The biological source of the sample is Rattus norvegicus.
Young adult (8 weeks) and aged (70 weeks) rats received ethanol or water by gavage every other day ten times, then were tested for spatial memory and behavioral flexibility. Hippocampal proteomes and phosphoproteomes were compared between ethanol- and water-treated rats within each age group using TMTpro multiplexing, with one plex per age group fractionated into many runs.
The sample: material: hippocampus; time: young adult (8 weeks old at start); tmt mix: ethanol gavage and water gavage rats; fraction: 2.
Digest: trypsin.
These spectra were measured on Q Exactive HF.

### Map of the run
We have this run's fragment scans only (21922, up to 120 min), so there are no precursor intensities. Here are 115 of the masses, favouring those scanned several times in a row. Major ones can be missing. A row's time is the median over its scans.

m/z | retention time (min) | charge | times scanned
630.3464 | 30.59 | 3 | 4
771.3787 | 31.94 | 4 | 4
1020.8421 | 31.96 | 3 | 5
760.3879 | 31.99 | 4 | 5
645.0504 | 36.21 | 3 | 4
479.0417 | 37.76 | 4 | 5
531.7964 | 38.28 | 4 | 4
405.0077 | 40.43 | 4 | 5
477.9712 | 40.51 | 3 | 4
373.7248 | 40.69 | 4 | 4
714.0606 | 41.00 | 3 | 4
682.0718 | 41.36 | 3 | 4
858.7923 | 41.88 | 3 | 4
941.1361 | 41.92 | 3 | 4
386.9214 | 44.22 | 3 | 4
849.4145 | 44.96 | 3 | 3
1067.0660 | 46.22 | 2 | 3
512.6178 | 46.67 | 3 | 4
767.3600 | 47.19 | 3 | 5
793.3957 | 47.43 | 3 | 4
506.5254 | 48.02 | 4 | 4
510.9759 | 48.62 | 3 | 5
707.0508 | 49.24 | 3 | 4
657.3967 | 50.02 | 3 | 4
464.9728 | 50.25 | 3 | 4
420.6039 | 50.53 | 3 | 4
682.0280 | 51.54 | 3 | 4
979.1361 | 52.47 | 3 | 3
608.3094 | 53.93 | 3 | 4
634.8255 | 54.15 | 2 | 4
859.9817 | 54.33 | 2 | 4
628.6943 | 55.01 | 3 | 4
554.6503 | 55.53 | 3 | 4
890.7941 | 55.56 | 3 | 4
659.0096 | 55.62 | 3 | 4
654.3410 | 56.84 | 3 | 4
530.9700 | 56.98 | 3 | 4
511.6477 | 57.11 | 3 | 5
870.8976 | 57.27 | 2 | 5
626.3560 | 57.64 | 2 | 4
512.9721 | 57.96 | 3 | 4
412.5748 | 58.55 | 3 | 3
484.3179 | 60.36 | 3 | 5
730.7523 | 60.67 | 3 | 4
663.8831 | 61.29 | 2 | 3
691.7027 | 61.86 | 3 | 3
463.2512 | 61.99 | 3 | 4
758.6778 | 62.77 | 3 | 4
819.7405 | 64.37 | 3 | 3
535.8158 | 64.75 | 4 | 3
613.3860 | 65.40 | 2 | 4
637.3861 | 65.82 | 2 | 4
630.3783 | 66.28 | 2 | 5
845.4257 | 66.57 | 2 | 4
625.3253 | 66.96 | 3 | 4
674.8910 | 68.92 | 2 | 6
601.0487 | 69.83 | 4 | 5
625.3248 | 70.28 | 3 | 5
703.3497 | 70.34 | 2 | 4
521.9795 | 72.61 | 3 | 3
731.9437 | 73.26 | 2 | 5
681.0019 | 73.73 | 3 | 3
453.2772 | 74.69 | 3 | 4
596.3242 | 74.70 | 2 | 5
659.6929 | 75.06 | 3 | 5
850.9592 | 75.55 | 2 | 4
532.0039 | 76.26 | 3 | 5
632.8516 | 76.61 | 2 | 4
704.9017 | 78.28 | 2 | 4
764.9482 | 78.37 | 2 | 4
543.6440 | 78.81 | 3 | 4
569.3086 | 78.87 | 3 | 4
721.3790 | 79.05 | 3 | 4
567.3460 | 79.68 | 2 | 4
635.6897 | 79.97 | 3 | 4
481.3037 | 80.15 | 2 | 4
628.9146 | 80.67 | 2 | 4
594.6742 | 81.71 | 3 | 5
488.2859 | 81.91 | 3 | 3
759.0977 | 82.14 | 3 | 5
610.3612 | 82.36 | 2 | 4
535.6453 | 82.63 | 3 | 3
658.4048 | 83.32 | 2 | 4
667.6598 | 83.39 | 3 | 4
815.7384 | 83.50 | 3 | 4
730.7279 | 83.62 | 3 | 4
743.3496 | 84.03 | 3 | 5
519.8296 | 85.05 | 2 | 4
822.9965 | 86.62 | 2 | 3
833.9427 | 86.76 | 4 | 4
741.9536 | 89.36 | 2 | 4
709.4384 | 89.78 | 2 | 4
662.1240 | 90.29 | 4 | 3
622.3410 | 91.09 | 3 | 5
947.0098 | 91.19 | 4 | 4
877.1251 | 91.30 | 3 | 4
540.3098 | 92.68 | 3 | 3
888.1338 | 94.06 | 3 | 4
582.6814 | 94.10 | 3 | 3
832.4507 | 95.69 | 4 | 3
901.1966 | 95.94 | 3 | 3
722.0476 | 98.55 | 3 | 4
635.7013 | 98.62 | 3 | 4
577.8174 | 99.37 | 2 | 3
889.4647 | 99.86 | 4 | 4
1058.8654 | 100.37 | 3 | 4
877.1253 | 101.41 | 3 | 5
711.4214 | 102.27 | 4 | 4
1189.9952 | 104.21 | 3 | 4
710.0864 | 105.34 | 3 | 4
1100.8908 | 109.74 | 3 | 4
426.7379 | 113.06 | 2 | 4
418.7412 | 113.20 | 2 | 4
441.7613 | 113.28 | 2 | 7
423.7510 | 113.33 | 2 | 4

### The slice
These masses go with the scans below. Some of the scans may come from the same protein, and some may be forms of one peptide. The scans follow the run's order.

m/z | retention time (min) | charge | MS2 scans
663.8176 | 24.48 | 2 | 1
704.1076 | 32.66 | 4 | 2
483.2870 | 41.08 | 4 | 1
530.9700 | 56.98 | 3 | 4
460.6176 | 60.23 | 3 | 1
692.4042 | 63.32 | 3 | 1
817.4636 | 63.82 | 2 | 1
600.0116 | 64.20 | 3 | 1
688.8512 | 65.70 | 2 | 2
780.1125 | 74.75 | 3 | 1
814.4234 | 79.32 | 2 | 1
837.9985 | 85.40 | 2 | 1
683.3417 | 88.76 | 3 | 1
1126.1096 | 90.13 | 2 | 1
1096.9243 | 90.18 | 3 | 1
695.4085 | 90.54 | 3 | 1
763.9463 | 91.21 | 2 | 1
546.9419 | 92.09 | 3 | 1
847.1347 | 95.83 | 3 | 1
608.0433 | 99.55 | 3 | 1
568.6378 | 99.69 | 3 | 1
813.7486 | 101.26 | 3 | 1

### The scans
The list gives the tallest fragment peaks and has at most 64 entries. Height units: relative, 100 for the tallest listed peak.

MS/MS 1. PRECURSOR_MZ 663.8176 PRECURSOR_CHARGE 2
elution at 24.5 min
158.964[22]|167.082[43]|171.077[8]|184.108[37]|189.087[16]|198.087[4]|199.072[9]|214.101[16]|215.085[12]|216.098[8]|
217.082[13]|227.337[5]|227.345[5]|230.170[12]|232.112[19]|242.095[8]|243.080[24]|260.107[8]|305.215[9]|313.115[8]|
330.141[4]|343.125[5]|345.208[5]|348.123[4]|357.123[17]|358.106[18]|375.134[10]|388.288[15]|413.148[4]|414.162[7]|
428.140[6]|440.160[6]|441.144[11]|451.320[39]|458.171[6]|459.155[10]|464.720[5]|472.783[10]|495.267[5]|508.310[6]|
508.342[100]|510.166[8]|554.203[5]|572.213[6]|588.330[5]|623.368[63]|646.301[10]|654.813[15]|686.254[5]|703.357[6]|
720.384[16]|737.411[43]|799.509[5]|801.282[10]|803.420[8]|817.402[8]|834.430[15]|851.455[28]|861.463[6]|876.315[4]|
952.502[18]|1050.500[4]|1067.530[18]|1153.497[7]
Identified fragments:
189.087 int DT-CO
198.087 int TN-H2O
199.072 int DT-H2O
216.098 int TN
217.082 int DT
232.112 a2
242.095 b2-H2O
243.080 b2-NH3
260.107 b2
305.215 cleaved tag
330.141 int TNN
348.123 int MDT
357.123 b3-H2O
358.106 b3-NH3
375.134 b3
451.320 y1
458.171 b4-H2O
459.155 b4-NH3
508.342 y2
572.213 b5-H2O
623.368 y3
654.813 precursor-H2O++
686.254 b6-H2O
720.384 y4-NH3
737.411 y4
801.282 b7-H2O
834.430 y5-NH3
851.455 y5
876.315 b8
952.502 y6
1050.500 y7-NH3
1067.530 y7
Sequence: QMDTNNDGK[TMTpro]
Estimated probability: 0.99
Other possibilities: none found

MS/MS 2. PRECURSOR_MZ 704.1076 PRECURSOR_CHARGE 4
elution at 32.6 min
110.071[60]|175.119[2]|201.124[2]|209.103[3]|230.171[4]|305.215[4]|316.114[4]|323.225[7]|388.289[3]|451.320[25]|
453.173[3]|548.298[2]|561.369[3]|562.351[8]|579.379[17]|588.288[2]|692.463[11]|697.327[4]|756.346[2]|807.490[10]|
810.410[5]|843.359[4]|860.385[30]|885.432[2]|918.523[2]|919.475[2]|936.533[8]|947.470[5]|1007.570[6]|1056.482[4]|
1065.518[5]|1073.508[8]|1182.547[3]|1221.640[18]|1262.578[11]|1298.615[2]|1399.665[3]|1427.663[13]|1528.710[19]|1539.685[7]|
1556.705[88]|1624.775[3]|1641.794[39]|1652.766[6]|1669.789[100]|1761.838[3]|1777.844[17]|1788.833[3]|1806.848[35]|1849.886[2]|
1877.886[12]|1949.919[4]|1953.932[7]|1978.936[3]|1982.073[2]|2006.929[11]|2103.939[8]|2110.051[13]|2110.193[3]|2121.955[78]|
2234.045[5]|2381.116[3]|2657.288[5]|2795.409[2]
Identified fragments:
110.071 imm H
209.103 int HA
305.215 cleaved tag
316.114 int AED
451.320 y1
453.173 int HAED
561.369 y2-H2O
562.351 y2-NH3
579.379 y2
692.463 y3
807.490 y4
843.359 b8-NH3
860.385 b8
918.523 y5-H2O
936.533 y5
1007.570 y6
1056.482 b10-NH3
1073.508 b10
1298.615 b12
1399.665 a13
1427.663 b13
1528.710 a14
1539.685 b14-NH3
1556.705 b14
1641.794 a15
1652.766 b15-NH3
1669.789 b15
1788.833 b16-H2O
1806.848 b16
1849.886 a17
1877.886 b17
1978.936 a18
2006.929 b18
2103.939 b19-H2O
2121.955 b19
2657.288 y21
Sequence: RTQSSGQDGRPQEELHAEDLQK[TMTpro]
Estimated probability: 0.99
Other possibilities: none found

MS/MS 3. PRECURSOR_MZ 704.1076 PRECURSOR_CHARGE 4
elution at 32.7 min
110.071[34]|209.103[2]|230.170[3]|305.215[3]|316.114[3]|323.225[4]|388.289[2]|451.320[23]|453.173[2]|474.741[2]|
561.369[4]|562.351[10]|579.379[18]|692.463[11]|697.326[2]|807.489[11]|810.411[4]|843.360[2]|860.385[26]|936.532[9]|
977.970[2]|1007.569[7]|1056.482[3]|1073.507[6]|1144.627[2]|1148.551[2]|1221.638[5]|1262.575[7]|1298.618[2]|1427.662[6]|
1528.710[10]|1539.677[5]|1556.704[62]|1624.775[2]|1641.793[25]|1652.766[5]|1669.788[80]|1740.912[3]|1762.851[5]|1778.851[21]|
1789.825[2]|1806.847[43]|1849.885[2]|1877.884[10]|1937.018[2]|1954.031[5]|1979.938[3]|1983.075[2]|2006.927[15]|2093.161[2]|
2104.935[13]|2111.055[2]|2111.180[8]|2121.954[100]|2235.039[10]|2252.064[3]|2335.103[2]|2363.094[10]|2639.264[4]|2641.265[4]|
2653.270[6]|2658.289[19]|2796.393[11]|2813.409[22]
The same precursor as scan 2 and at about the same time. Recurring here: scan 2's b18, b19, y1, y2, y3, y4, y5 and y6.
Identified fragments:
110.071 imm H
209.103 int HA
305.215 cleaved tag
316.114 int AED
451.320 y1
453.173 int HAED
561.369 y2-H2O
562.351 y2-NH3
579.379 y2
692.463 y3
807.489 y4
843.360 b8-NH3
860.385 b8
936.532 y5
1007.569 y6
1056.482 b10-NH3
1073.507 b10
1144.627 y7
1298.618 b12
1427.662 b13
1528.710 a14
1539.677 b14-NH3
1556.704 b14
1641.793 a15
1652.766 b15-NH3
1669.788 b15
1740.912 y12
1778.851 a16
1789.825 b16-NH3
1806.847 b16
1849.885 a17
1877.884 b17
1937.018 y14-NH3
1954.031 y14
2006.927 b18
2104.935 b19-NH3
2121.954 b19
2235.039 b20
2335.103 a21
2363.094 b21
2813.409 precursor
Sequence: RTQSSGQDGRPQEELHAEDLQK[TMTpro]
Estimated probability: 0.99
Other possibilities: none found

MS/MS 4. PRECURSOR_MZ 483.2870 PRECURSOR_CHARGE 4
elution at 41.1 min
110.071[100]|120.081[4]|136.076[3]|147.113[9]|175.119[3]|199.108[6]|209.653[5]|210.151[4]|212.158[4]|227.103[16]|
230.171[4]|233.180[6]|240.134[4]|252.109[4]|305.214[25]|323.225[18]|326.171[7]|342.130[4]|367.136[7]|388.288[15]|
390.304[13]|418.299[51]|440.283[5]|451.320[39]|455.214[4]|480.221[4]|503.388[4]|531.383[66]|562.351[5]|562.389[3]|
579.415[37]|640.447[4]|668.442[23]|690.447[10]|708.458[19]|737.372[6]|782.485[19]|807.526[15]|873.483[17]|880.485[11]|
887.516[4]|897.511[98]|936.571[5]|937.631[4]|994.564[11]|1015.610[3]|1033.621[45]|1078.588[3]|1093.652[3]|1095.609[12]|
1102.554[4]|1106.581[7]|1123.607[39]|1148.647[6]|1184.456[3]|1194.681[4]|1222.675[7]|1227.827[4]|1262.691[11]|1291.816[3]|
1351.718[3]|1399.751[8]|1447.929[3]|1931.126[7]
Identified fragments: no ion series assigned
Sequence: unidentified

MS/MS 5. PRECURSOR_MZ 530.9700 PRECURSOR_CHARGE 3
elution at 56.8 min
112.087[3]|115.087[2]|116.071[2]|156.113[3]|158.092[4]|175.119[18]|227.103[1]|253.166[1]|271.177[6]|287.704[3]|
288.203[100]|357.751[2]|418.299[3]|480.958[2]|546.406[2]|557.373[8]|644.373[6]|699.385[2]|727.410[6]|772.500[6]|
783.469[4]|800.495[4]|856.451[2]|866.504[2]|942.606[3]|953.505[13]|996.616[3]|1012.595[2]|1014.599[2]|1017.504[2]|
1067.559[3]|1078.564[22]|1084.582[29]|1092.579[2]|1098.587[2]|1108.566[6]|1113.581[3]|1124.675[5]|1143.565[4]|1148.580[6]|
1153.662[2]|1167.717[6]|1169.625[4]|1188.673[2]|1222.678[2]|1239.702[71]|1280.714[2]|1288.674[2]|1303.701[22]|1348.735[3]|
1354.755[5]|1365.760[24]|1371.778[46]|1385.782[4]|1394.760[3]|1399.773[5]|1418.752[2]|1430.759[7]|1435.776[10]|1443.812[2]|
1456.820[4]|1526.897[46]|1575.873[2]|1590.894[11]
Identified fragments:
112.087 imm R-NH3
158.092 y1-NH3
175.119 y1
271.177 y2-NH3
287.704 b2++
288.203 y2
418.299 b1
546.406 a2
557.373 b2-NH3
644.373 y5
727.410 y6-CH4SO
772.500 a4
783.469 b4-NH3
800.495 b4
856.451 y7-CH4SO
953.505 y8-CH4SO
996.616 b6-CH4SO
1017.504 y8
1124.675 b7-CH4SO
1188.673 b7
1239.702 b8-CH4SO
1303.701 b8
1590.894 precursor
Sequence: [TMTpro]-LRPEM[Oxidation]LQDLR
Estimated probability: 0.99
Other possibilities: none found

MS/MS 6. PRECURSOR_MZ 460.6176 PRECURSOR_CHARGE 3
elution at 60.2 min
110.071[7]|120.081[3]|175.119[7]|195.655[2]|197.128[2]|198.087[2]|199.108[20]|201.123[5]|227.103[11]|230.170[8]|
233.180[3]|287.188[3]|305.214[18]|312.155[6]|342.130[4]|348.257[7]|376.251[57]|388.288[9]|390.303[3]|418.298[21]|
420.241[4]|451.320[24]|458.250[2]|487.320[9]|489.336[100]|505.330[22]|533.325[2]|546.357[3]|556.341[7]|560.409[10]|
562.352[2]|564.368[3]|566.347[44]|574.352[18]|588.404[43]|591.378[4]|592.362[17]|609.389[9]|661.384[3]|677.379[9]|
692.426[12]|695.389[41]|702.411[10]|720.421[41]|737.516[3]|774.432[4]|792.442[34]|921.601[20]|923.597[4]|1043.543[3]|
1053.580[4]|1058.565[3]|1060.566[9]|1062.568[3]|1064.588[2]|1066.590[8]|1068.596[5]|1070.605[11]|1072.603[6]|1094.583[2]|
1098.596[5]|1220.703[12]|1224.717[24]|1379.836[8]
Identified fragments:
197.128 int VP
199.108 int PE-CO
227.103 int PE
305.214 cleaved tag
342.130 int PED
348.257 a1
376.251 b1
451.320 y1
489.336 b2
560.409 a3
566.347 y2
588.404 b3
677.379 y3-H2O
695.389 y3
774.432 y4-H2O
792.442 y4
1379.836 precursor
Sequence: [TMTpro]-ALVPEDK[TMTpro]
Estimated probability: 0.99
Other possibilities: none found

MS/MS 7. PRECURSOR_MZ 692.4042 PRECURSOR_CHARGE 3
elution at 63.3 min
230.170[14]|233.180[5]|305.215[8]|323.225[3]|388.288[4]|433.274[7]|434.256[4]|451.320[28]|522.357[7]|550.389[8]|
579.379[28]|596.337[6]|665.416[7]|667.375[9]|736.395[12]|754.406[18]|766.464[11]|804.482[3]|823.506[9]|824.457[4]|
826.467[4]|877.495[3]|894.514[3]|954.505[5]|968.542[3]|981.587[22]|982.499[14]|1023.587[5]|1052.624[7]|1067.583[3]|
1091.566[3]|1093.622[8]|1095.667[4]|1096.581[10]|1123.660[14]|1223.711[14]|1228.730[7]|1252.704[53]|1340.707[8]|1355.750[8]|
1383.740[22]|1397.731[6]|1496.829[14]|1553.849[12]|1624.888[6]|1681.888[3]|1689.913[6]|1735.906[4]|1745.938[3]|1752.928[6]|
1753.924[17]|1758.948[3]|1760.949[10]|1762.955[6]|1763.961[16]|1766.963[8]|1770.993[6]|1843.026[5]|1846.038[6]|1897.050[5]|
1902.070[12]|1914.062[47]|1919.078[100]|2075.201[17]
Identified fragments:
305.215 cleaved tag
434.256 b1
451.320 y1
522.357 y2
579.379 y3
823.506 y5
981.587 b3
1023.587 y7
1052.624 b4
1095.667 a5
1123.660 b5
1252.704 b6
1355.750 a7
1383.740 b7
1496.829 b8
1553.849 b9
1624.888 b10
2075.201 precursor
Sequence: [TMTpro]-EK[TMTpro]DAAEMLGAK[TMTpro]
Estimated probability: 0.99
Other possibilities: none found

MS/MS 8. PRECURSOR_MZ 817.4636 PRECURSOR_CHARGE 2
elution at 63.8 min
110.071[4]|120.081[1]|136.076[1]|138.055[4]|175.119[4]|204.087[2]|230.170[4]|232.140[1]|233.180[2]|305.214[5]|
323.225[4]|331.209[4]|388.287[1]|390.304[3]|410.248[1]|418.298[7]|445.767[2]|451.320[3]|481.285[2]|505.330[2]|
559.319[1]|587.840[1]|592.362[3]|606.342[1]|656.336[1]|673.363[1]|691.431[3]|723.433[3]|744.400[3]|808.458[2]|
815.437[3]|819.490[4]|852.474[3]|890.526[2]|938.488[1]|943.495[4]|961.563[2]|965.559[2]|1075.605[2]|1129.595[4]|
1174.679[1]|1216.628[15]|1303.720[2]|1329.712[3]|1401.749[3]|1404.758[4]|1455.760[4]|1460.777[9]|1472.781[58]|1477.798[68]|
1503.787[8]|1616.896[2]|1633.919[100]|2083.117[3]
Identified fragments:
175.119 y1
232.140 y2
305.214 cleaved tag
331.209 y3
390.304 a1
418.298 b1
505.330 b2
559.319 y5
592.362 b3
656.336 y6-NH3
673.363 y6
691.431 b4
744.400 y7
808.458 precursor-H2O++
815.437 y8
819.490 b5
890.526 b6
943.495 y9
961.563 b7
1075.605 b8
1129.595 y11
1174.679 b9
1216.628 y12
1303.720 b10
1633.919 precursor
Sequence: [TMTpro]-LSSVQAANVEVGR
Estimated probability: 0.99
Other possibilities: none found

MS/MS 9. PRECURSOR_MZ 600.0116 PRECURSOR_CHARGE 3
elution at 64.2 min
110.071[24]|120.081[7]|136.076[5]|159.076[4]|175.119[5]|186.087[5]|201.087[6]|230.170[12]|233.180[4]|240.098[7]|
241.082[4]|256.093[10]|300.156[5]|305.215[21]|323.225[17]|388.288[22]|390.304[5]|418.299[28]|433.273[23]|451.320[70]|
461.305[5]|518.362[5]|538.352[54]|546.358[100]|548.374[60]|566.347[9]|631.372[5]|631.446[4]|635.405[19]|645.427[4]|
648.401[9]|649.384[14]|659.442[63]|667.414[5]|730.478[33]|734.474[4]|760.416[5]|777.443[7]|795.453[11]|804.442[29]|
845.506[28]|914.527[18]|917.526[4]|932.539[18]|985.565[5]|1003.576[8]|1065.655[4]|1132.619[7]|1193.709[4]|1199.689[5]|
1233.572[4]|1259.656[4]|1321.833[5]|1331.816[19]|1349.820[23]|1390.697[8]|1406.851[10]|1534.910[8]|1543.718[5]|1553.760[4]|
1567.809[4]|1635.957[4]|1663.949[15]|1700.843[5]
Identified fragments:
159.076 int SA
201.087 int AE
300.156 int LAD
305.215 cleaved tag
390.304 a1
418.299 b1
451.320 y1
518.362 a2
538.352 y2
546.358 b2
631.446 a3
648.401 y3-H2O
649.384 y3-NH3
659.442 b3
730.478 b4
777.443 y4-H2O
795.453 y4
845.506 b5
914.527 b6-H2O
932.539 b6
985.565 b7-H2O
1003.576 b7
1132.619 b8
Sequence: [TMTpro]-IQLADSAEQSK[TMTpro]
Estimated probability: 0.99
Other possibilities: none found

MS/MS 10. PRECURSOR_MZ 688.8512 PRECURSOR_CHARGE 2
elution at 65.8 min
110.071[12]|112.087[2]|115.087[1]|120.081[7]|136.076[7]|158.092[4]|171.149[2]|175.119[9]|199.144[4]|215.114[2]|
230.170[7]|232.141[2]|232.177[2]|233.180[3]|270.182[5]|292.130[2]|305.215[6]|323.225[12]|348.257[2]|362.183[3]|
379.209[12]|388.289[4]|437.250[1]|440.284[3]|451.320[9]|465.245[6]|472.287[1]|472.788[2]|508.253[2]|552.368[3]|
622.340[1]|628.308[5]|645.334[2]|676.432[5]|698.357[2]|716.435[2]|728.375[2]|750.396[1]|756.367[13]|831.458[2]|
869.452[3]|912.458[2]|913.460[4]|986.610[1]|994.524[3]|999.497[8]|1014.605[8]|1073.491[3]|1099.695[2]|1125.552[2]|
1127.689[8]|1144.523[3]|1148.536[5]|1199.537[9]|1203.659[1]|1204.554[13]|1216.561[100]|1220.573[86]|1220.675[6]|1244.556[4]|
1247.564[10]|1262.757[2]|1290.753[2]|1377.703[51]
Identified fragments:
112.087 imm R-NH3
120.081 imm F
136.076 imm Y
158.092 y1-NH3
175.119 y1
215.114 y2-NH3
232.141 y2
305.215 cleaved tag
362.183 y3-NH3
379.209 y3
437.250 a1
465.245 b1
508.253 y4
628.308 b2
728.375 a3
756.367 b3
869.452 b4
912.458 y7
Sequence: [TMTpro]-C[Carbamidomethyl]YQLEFGR
Estimated probability: 0.99
Other possibilities: none found

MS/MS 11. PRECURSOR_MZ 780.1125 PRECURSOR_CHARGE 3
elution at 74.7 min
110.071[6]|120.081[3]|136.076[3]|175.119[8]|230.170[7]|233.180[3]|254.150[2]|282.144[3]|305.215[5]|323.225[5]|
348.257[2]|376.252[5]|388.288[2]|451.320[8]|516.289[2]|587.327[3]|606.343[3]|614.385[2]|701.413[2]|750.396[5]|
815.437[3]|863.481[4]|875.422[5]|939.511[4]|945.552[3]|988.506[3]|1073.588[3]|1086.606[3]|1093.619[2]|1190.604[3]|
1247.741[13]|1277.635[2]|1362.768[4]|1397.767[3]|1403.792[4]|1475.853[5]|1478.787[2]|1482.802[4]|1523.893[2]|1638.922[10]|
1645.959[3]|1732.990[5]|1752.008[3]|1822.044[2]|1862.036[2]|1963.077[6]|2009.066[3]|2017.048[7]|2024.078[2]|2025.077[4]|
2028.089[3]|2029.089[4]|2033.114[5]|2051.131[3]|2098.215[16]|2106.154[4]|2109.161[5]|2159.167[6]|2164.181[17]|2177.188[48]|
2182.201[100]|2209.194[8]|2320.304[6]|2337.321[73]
Identified fragments:
175.119 y1
305.215 cleaved tag
348.257 a1
376.252 b1
516.289 y4
587.327 y5
606.343 b3
750.396 b5
815.437 y7
863.481 b6
1073.588 b8-H2O
1247.741 y8
1362.768 y9
1475.853 y10
1523.893 b9
1638.922 b10
1645.959 y12
1732.990 y13
1752.008 b11
1862.036 y14
1963.077 y15
2033.114 b14-H2O
2051.131 b14
Sequence: [TMTpro]-ATESGILDK[TMTpro]DLANNLR
Estimated probability: 0.99
Other possibilities: none found

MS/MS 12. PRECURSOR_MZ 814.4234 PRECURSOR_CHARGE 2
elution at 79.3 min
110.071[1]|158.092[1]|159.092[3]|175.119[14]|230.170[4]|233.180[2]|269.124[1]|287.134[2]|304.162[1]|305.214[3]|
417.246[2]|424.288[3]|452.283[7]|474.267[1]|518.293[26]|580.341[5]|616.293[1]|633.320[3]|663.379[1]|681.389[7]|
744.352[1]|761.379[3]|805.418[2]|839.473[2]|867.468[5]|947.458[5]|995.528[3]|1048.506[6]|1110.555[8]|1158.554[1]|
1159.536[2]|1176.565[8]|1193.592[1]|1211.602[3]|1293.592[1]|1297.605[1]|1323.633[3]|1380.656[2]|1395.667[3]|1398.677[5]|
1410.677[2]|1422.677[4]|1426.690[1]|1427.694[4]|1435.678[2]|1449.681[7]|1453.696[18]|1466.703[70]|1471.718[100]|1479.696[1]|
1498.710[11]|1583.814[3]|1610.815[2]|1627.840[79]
Identified fragments:
158.092 y1-NH3
159.092 imm W
175.119 y1
287.134 y2-NH3
304.162 y2
305.214 cleaved tag
417.246 y3
424.288 a1
452.283 b1
518.293 y4
580.341 b2
616.293 y5-NH3
633.320 y5
663.379 b3-H2O
681.389 b3
744.352 y6-NH3
761.379 y6
805.418 precursor-H2O++
839.473 a4
867.468 b4
947.458 y7
995.528 b5
1048.506 y8
1110.555 b6
1158.554 y9-H2O
1159.536 y9-NH3
1176.565 y9
1193.592 b7-H2O
1211.602 b7
1627.840 precursor
Sequence: [TMTpro]-FQTWQDTLER
Estimated probability: 0.99
Other possibilities: none found

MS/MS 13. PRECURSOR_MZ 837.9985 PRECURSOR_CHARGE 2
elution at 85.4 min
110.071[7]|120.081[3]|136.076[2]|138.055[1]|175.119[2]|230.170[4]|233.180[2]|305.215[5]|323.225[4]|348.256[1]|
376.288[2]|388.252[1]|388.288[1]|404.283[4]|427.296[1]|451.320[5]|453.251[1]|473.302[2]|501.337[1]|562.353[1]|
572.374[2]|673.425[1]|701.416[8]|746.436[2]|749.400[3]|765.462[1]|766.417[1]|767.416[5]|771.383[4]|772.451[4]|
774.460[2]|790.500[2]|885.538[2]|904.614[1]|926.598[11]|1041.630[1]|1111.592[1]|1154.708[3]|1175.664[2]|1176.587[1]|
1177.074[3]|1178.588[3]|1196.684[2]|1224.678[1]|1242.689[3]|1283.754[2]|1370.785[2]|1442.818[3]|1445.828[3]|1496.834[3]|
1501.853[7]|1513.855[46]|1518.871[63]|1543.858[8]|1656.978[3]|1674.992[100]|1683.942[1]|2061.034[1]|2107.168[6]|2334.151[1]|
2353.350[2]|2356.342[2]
Identified fragments:
305.215 cleaved tag
451.320 y1
771.383 b4
904.614 y5
1041.630 y6
1111.592 b7
1154.708 y7
1196.684 a8
1224.678 b8
1283.754 y8
1674.992 precursor
Sequence: [TMTpro]-SEIDLVQIK[TMTpro] plus a sodium ion in place of a proton (+21.982 Da), site not determined
Estimated probability: 0.40
Other possibilities: something unlisted - 0.60

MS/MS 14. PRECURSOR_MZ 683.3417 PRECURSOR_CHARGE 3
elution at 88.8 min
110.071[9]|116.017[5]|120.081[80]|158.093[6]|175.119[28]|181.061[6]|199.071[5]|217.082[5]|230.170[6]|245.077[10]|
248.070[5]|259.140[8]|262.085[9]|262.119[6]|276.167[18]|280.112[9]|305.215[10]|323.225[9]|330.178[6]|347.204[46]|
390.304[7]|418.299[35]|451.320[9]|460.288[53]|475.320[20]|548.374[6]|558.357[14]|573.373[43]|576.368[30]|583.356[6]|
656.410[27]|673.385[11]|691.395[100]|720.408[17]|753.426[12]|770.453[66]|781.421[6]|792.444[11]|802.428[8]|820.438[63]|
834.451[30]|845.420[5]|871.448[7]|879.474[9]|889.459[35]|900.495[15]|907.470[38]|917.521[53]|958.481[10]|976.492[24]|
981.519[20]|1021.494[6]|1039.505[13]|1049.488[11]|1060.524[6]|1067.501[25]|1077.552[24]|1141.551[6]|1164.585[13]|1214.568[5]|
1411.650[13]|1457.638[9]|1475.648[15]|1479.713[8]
Identified fragments:
120.081 imm F
158.093 y1-NH3
175.119 y1
199.071 int TD-H2O
217.082 int TD
245.077 int DE
248.070 int SC[Carbamidomethyl]
259.140 y2-NH3
262.085 int NM[Oxidation]
262.119 int FN
276.167 y2
305.215 cleaved tag
330.178 y3-NH3
347.204 y3
390.304 a1
418.299 b1
460.288 y4
475.320 b2
548.374 a3
558.357 b3-H2O
573.373 y5
576.368 b3
656.410 y6-CH4SO
673.385 b4-H2O
691.395 b4
720.408 y6
770.453 y7-CH4SO
792.444 a5
802.428 b5-H2O
820.438 b5
834.451 y7
879.474 a6
889.459 b6-H2O
907.470 b6
917.521 y8-CH4SO
981.519 y8
1039.505 a7
1049.488 b7-H2O
1067.501 b7
1077.552 y9-CH4SO
1141.551 y9
1164.585 y10-CH4SO
1214.568 b8
1411.650 b10-CH4SO
1457.638 b10-H2O
1475.648 b10
Sequence: [TMTpro]-LGTDESC[Carbamidomethyl]FNM[Oxidation]ILATR
Estimated probability: 0.99
Other possibilities: none found

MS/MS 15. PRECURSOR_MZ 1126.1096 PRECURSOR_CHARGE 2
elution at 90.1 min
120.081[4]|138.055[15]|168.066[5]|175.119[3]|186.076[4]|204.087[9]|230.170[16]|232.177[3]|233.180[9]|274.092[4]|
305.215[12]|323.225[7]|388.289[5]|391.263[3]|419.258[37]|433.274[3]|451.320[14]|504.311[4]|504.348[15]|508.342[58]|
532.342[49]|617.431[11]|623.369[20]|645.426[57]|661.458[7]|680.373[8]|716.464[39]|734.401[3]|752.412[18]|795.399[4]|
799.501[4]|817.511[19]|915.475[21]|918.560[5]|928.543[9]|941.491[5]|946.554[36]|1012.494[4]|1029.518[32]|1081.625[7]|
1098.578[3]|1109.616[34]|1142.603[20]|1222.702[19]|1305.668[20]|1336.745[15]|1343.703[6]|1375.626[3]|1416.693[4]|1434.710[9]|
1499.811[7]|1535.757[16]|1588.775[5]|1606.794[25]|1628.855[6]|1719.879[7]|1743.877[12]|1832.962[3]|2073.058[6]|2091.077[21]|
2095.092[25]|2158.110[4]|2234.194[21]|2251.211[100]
Identified fragments:
305.215 cleaved tag
391.263 a1
419.258 b1
451.320 y1
504.348 a2
508.342 y2
532.342 b2
617.431 a3
623.369 y3
645.426 b3
716.464 b4
734.401 y4-H2O
752.412 y4
799.501 b5-H2O
817.511 b5
915.475 y5
918.560 a6
928.543 b6-H2O
946.554 b6
1012.494 y6-NH3
1029.518 y6
1081.625 a7
1109.616 b7
1142.603 y7
1222.702 b8
1305.668 y8
1336.745 b9
1416.693 y9-H2O
1434.710 y9
1499.811 b10
1535.757 y10
1588.775 y11-H2O
1606.794 y11
1628.855 b11
1719.879 y12
1743.877 b12
1832.962 y13
2251.211 precursor
Sequence: [TMTpro]-NLIATEYLNYEDGK[TMTpro]
Estimated probability: 0.99
Other possibilities: none found

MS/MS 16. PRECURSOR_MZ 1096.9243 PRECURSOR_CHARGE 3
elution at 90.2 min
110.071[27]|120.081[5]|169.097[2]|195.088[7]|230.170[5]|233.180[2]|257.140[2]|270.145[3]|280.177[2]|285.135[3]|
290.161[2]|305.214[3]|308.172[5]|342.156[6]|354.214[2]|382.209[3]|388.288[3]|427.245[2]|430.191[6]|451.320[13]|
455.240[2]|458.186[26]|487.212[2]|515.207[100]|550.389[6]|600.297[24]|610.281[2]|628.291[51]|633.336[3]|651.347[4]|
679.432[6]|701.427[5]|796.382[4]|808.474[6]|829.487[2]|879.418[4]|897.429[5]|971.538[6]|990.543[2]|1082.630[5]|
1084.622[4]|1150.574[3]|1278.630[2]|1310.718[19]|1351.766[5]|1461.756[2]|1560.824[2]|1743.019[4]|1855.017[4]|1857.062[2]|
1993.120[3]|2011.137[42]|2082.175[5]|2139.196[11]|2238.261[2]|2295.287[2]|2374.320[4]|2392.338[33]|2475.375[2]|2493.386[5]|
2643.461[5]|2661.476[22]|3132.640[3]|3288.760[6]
Identified fragments:
110.071 imm H
120.081 imm F
169.097 int PA
195.088 int HG
257.140 int FH-CO
270.145 int PAT
285.135 int FH
305.214 cleaved tag
308.172 int HGI
342.156 int FHG
382.209 int PGVGA
430.191 a3
451.320 y1
455.240 int FHGI
458.186 b3
487.212 a4
515.207 b4
550.389 y2
600.297 a5
610.281 b5-H2O
628.291 b5
679.432 y3
701.427 int PGNK[TMTpro]
796.382 b7
808.474 y4
879.418 b8-H2O
897.429 b8
971.538 y5
1084.622 y6
1150.574 b11
1278.630 b13
1310.718 y8
1743.019 y9
1857.062 y10
1993.120 y12-H2O
2011.137 y12
2082.175 y13
2139.196 y14
2238.261 y15
2295.287 y16
2374.320 y17-H2O
2392.338 y17
2475.375 y18-H2O
2493.386 y18
2643.461 y20-H2O
2661.476 y20
3288.760 precursor
Sequence: [Acetyl]-MFHGIPATPGVGAPGNK[TMTpro]PELYEEVK[TMTpro]
Estimated probability: 0.99
Other possibilities: none found

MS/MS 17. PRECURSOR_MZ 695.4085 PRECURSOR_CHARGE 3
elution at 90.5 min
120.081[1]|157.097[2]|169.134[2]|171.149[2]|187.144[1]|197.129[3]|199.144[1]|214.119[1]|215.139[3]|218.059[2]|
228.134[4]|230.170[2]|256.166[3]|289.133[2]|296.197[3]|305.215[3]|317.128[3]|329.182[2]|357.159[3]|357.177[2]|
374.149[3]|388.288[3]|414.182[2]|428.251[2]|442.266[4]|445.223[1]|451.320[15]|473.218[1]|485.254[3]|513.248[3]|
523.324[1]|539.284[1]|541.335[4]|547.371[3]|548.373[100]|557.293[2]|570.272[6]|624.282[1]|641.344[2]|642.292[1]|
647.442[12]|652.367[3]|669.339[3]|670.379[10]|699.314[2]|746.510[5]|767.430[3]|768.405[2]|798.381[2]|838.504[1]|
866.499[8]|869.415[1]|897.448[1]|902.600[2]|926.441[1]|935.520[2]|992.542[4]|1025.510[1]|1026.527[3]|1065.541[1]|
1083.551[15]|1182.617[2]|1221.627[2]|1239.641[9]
Identified fragments:
157.097 int GV
171.149 int VV-CO
187.144 a2
197.129 b2-H2O
199.144 int VV
214.119 int GVG
215.139 b2
218.059 int C[Carbamidomethyl]G
228.134 int VQ
256.166 int VGV
296.197 b3-H2O
305.215 cleaved tag
317.128 int VC[Carbamidomethyl]G
329.182 int TVQ
357.159 int PVC[Carbamidomethyl]
357.177 int QVE
374.149 int C[Carbamidomethyl]GVG
414.182 int PVC[Carbamidomethyl]G
428.251 int TVQV
442.266 b4
451.320 y1
513.248 int PVC[Carbamidomethyl]GV
523.324 b5-H2O
541.335 b5
548.373 y2
570.272 int PVC[Carbamidomethyl]GVG
647.442 y3
652.367 b6-H2O
670.379 b6
746.510 y4
767.430 b7
838.504 a8
866.499 b8
902.600 y6
1026.527 b9
1065.541 b10-H2O
1083.551 b10
1182.617 b11
1221.627 b12-H2O
1239.641 b12
Sequence: ITVQVEPVC[Carbamidomethyl]GVGVVVPK[TMTpro]
Estimated probability: 0.99
Other possibilities: none found

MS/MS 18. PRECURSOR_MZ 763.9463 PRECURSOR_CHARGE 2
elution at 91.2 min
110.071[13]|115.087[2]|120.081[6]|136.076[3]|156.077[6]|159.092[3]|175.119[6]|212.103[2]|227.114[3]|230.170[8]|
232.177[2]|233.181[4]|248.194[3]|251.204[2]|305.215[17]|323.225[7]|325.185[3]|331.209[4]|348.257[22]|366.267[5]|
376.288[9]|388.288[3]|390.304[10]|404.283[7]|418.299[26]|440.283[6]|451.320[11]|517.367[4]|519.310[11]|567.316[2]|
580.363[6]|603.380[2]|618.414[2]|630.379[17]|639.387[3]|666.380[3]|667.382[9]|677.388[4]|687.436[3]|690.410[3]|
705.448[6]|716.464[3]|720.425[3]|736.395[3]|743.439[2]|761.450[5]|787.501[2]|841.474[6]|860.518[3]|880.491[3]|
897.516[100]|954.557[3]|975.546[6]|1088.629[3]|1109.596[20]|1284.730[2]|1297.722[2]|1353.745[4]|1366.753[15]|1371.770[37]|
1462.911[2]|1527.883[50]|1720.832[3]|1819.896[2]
Identified fragments:
175.119 y1
305.215 cleaved tag
325.185 int PNL
331.209 y3
390.304 a1
418.299 b1
567.316 int PNLLE
630.379 b3
666.380 int PNLLEV
841.474 b5
880.491 y8-NH3
897.516 y8
954.557 b6
1109.596 y10
Sequence: [TMTpro]-LPDPNLLEVGR
Estimated probability: 0.99
Other possibilities: none found

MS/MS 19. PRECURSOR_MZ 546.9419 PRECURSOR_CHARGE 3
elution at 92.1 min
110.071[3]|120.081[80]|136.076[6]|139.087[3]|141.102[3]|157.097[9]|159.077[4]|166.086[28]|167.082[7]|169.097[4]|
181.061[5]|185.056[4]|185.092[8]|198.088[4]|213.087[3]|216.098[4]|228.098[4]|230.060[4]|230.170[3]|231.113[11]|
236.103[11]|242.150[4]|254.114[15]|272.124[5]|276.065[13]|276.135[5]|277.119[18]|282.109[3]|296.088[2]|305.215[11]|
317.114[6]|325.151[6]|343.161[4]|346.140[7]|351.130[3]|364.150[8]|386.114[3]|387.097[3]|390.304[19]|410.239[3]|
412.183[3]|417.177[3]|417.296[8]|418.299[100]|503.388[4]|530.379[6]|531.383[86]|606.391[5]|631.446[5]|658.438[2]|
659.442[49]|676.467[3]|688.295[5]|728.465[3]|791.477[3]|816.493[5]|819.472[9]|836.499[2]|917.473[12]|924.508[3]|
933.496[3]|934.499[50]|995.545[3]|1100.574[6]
Identified fragments:
120.081 imm F
157.097 int PS-CO
159.077 int SA
166.086 y1
167.082 int PS-H2O
185.092 int PS
198.088 int S[Dehydrated]Q
213.087 int DP
228.098 int SAS[Dehydrated]
242.150 int LQ
254.114 int PSS-H2O
272.124 int PSS
276.065 int C[Carbamidomethyl]D
276.135 y2-H2O
277.119 y2-NH3
305.215 cleaved tag
343.161 int PSSA
346.140 y3-NH3
390.304 a1
412.183 int PSSAS[Dehydrated]
417.177 y4-NH3
418.299 b1
503.388 a2
531.383 b2
631.446 a3
659.442 b3
688.295 y7-NH3
791.477 a4
819.472 b4
917.473 b5-NH3
934.499 b5
1100.574 b7-H2O
Sequence: [TMTpro]-LLQC[Carbamidomethyl]DPSSAS[Dehydrated]QF
Estimated probability: 0.45
Other possibilities: [TMTpro]-LLQC[Carbamidomethyl]DPS[Dehydrated]SASQF - 0.30; [TMTpro]-LLQC[Carbamidomethyl]DPSS[Dehydrated]ASQF - 0.15
Same sequence; the site is what is uncertain.

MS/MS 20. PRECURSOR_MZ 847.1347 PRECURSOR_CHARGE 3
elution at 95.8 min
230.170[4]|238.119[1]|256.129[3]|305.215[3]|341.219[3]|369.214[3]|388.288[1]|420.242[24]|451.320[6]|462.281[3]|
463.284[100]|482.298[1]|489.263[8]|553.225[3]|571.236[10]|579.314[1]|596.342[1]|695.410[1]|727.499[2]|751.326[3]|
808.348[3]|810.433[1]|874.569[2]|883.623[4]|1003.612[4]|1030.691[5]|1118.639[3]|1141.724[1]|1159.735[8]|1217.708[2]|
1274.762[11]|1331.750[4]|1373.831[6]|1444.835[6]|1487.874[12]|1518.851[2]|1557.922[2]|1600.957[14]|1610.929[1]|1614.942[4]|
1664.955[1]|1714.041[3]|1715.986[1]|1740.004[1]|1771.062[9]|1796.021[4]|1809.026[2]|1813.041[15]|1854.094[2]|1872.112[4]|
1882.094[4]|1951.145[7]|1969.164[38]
Identified fragments:
238.119 int PTG-H2O
256.129 int PTG
305.215 cleaved tag
341.219 int ILN
369.214 int PTGI
420.242 b1
451.320 y1
482.298 int PTGIL
553.225 b2-H2O
571.236 b2
596.342 int PTGILN
751.326 b4-H2O
808.348 b5-H2O
883.623 y2
1030.691 y3
1141.724 y4-H2O
1159.735 y4
1274.762 y5
1373.831 y6
1487.874 y7
1600.957 y8
1714.041 y9
1771.062 y10
1854.094 y11-H2O
1872.112 y11
1951.145 y12-H2O
1969.164 y12
Sequence: [TMTpro]-DC[Trioxidation]PTGILNVDEFK[TMTpro]K[TMTpro]
Estimated probability: 0.90
Other possibilities: none found

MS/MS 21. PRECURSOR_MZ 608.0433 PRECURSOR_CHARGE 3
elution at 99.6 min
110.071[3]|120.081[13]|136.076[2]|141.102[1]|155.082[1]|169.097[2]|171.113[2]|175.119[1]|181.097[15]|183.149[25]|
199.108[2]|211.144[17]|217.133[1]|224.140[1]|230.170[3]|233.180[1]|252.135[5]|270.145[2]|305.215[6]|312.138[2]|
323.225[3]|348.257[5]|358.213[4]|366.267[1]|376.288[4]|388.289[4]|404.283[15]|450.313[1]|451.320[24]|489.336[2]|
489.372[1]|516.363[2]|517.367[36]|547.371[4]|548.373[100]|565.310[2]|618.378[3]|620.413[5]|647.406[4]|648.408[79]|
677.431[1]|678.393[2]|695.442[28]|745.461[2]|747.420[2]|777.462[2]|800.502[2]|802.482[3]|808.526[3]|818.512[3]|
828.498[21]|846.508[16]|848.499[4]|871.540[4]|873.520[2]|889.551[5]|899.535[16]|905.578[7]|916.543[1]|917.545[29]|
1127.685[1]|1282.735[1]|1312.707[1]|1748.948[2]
Identified fragments:
120.081 imm F
141.102 int AP-CO
169.097 int AP
171.113 int PT-CO
181.097 int PT-H2O
183.149 int PI-CO
199.108 int PT
211.144 int PI
252.135 int PTA-H2O
270.145 int PTA
305.215 cleaved tag
358.213 int PIF
376.288 a1
404.283 b1
451.320 y1
489.372 a2
517.367 b2
548.373 y2
620.413 a3
648.408 b3
677.431 y3-H2O
695.442 y3
745.461 b4
808.526 y4
818.512 a5
828.498 b5-H2O
846.508 b5
889.551 a6
899.535 b6-H2O
905.578 y5
917.545 b6
1127.685 b8
Sequence: [TMTpro]-VLMPTAPIFPK[TMTpro]
Estimated probability: 0.99
Other possibilities: none found

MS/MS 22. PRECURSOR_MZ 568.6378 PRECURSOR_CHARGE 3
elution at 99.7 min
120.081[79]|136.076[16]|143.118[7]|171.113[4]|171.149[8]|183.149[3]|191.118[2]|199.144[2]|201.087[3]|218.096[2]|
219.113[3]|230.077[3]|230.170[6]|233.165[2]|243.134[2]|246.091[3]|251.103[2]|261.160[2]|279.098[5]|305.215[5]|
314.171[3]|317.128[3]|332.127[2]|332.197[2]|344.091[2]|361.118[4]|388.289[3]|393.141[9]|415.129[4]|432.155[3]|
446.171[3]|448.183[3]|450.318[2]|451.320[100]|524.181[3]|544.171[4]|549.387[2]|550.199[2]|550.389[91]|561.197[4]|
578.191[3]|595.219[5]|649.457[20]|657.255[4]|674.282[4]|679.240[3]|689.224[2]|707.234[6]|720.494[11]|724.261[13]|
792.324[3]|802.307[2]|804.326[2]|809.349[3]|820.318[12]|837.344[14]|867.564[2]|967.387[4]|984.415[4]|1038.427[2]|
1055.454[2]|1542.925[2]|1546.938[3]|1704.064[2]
Identified fragments:
120.081 imm F
136.076 imm Y
143.118 int AV-CO
171.113 int AV
171.149 int VV-CO
191.118 int FA-CO
199.144 int VV
201.087 int AE
218.096 int NM-CO
219.113 int FA
230.077 int DN
233.165 int LF-CO
243.134 int EL
246.091 int NM
251.103 a2
261.160 int LF
279.098 b2
305.215 cleaved tag
314.171 int AEL
317.128 int NMA
332.127 int MAE
332.197 int LFA
361.118 int DNM
393.141 b3
432.155 int DNMA
446.171 int NMAE
451.320 y1
524.181 b4
550.389 y2
578.191 b5-NH3
595.219 b5
649.457 y3
707.234 b6-NH3
720.494 y4
724.261 b6
809.349 a7
820.318 b7-NH3
837.344 b7
867.564 y5
967.387 b8-NH3
984.415 b8
1038.427 b9-NH3
1055.454 b9
Sequence: YDNMAELFAVVK[TMTpro]
Estimated probability: 0.99
Other possibilities: none found

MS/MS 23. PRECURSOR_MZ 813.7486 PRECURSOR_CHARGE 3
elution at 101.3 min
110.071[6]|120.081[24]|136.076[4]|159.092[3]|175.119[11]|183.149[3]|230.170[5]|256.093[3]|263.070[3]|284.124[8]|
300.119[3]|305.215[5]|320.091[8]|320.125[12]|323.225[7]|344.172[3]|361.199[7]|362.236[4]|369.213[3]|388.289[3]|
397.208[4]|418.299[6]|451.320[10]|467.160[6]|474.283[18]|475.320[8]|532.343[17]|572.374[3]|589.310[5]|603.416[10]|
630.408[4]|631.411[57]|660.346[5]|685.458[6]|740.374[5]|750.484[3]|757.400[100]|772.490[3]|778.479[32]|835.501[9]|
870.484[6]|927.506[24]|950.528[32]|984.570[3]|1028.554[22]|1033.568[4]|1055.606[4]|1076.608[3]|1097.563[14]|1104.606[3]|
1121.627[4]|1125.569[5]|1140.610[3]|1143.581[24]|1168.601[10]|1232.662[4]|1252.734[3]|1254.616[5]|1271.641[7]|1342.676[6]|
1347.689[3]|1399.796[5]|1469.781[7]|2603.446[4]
Identified fragments:
120.081 imm F
159.092 imm W
175.119 y1
263.070 int DM[Oxidation]
284.124 int PAD
305.215 cleaved tag
320.091 int GDM[Oxidation]
320.125 int FGD
344.172 y2-NH3
361.199 y2
362.236 b1
369.213 int TGIP
397.208 int IPAD
467.160 int FGDM[Oxidation]
474.283 y3
475.320 b2
532.343 b3
589.310 y4
603.416 a4
631.411 b4
660.346 y5
740.374 y6-NH3
750.484 a5
757.400 y6
778.479 b5
835.501 b6
870.484 y7
927.506 y8
950.528 b7
1028.554 y9
1033.568 b8-CH4SO
1097.563 b8
1104.606 b9-CH4SO
1125.569 y10-H2O
1140.610 a9
1143.581 y10
1168.601 b9
1232.662 b10-CH4SO
1254.616 y11-NH3
1271.641 y11
1342.676 y12
1347.689 b11-CH4SO
Sequence: [TMTpro]-GIGVFGDM[Oxidation]AQDTGIPADIWR
Estimated probability: 0.99
Other possibilities: none found

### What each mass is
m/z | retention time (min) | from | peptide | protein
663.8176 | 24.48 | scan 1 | QMDTNNDGK[TMTpro] | Hpca (or a close relative)
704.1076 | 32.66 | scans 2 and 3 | RTQSSGQDGRPQEELHAEDLQK[TMTpro] | Pip5k1c
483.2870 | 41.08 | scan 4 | unlabelled | -
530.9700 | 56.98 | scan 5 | [TMTpro]-LRPEM[Oxidation]LQDLR | Hpca
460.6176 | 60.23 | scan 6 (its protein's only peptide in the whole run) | [TMTpro]-ALVPEDK[TMTpro] | Slc39a10 (rests on one peptide)
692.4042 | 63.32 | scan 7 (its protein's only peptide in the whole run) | [TMTpro]-EK[TMTpro]DAAEMLGAK[TMTpro] | Kif3b (rests on one peptide)
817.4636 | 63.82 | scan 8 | [TMTpro]-LSSVQAANVEVGR | Macf1
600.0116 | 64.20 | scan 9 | [TMTpro]-IQLADSAEQSK[TMTpro] | Macf1
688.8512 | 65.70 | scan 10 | [TMTpro]-C[Carbamidomethyl]YQLEFGR | Anxa7
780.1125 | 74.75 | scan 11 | [TMTpro]-ATESGILDK[TMTpro]DLANNLR | Macf1
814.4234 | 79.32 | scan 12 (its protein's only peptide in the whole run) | [TMTpro]-FQTWQDTLER | Kcnd2 (rests on one peptide)
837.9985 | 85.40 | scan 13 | [TMTpro]-SEIDLVQIK[TMTpro], carrying a sodium ion in place of a proton (+21.982 Da) at an undetermined site (only a guess) | Anxa7, if the peptide is right
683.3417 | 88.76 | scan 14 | [TMTpro]-LGTDESC[Carbamidomethyl]FNM[Oxidation]ILATR | Anxa7
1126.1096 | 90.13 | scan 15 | [TMTpro]-NLIATEYLNYEDGK[TMTpro] | Mars1
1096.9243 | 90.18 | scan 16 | [Acetyl]-MFHGIPATPGVGAPGNK[TMTpro]PELYEEVK[TMTpro] | Vps28
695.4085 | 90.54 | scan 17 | ITVQVEPVC[Carbamidomethyl]GVGVVVPK[TMTpro] | Pip5k1c
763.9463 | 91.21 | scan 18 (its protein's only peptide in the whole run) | [TMTpro]-LPDPNLLEVGR | Sema5a (rests on one peptide)
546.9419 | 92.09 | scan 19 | [TMTpro]-LLQC[Carbamidomethyl]DPSSAS[Dehydrated]QF (site uncertain) | Hpca (or a close relative)
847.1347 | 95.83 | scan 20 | [TMTpro]-DC[Trioxidation]PTGILNVDEFK[TMTpro]K[TMTpro] | Hpca
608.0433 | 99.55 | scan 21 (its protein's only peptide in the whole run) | [TMTpro]-VLMPTAPIFPK[TMTpro] | Ankrd34b (rests on one peptide)
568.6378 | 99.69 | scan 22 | YDNMAELFAVVK[TMTpro] | Vps28
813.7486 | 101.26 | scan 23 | [TMTpro]-GIGVFGDM[Oxidation]AQDTGIPADIWR | Mars1

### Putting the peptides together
- Scans 1, 5, 19 and 20: 4 peptides of Neuron-specific calcium-binding protein hippocalcin (Hpca, P84076). These scans cover residues 8-17, 37-50, 155-163 and 182-193 of its 193 residues. 2 of the peptides could also come from a close relative.
- Scans 2, 3 and 17: 2 peptides of Phosphatidylinositol 4-phosphate 5-kinase type-1 gamma (Pip5k1c, Q5I6B8). These scans cover residues 551-589 of its 688 residues.
- Scans 8, 9 and 11: 3 peptides of Microtubule-actin crosslinking factor 1 (Macf1, M9MMM9). These scans cover residues 1940-1955, 1966-1976 and 2959-2971 of its 7491 residues.
- Scans 10 and 14: 2 peptides of Annexin (Anxa7, F7F6D1). These scans cover residues 307-314 and 366-380 of its 497 residues. Scan 13 may belong here too.
- Scans 15 and 23: 2 peptides of Methionine--tRNA ligase, cytoplasmic (Mars1, D3Z941). These scans cover residues 582-595 and 601-620 of its 979 residues.
- Scans 16 and 22: 2 peptides of Vacuolar protein sorting-associated protein 28 homolog (Vps28, A0A0H2UHM0). These scans cover residues 1-25 and 36-47 of its 221 residues.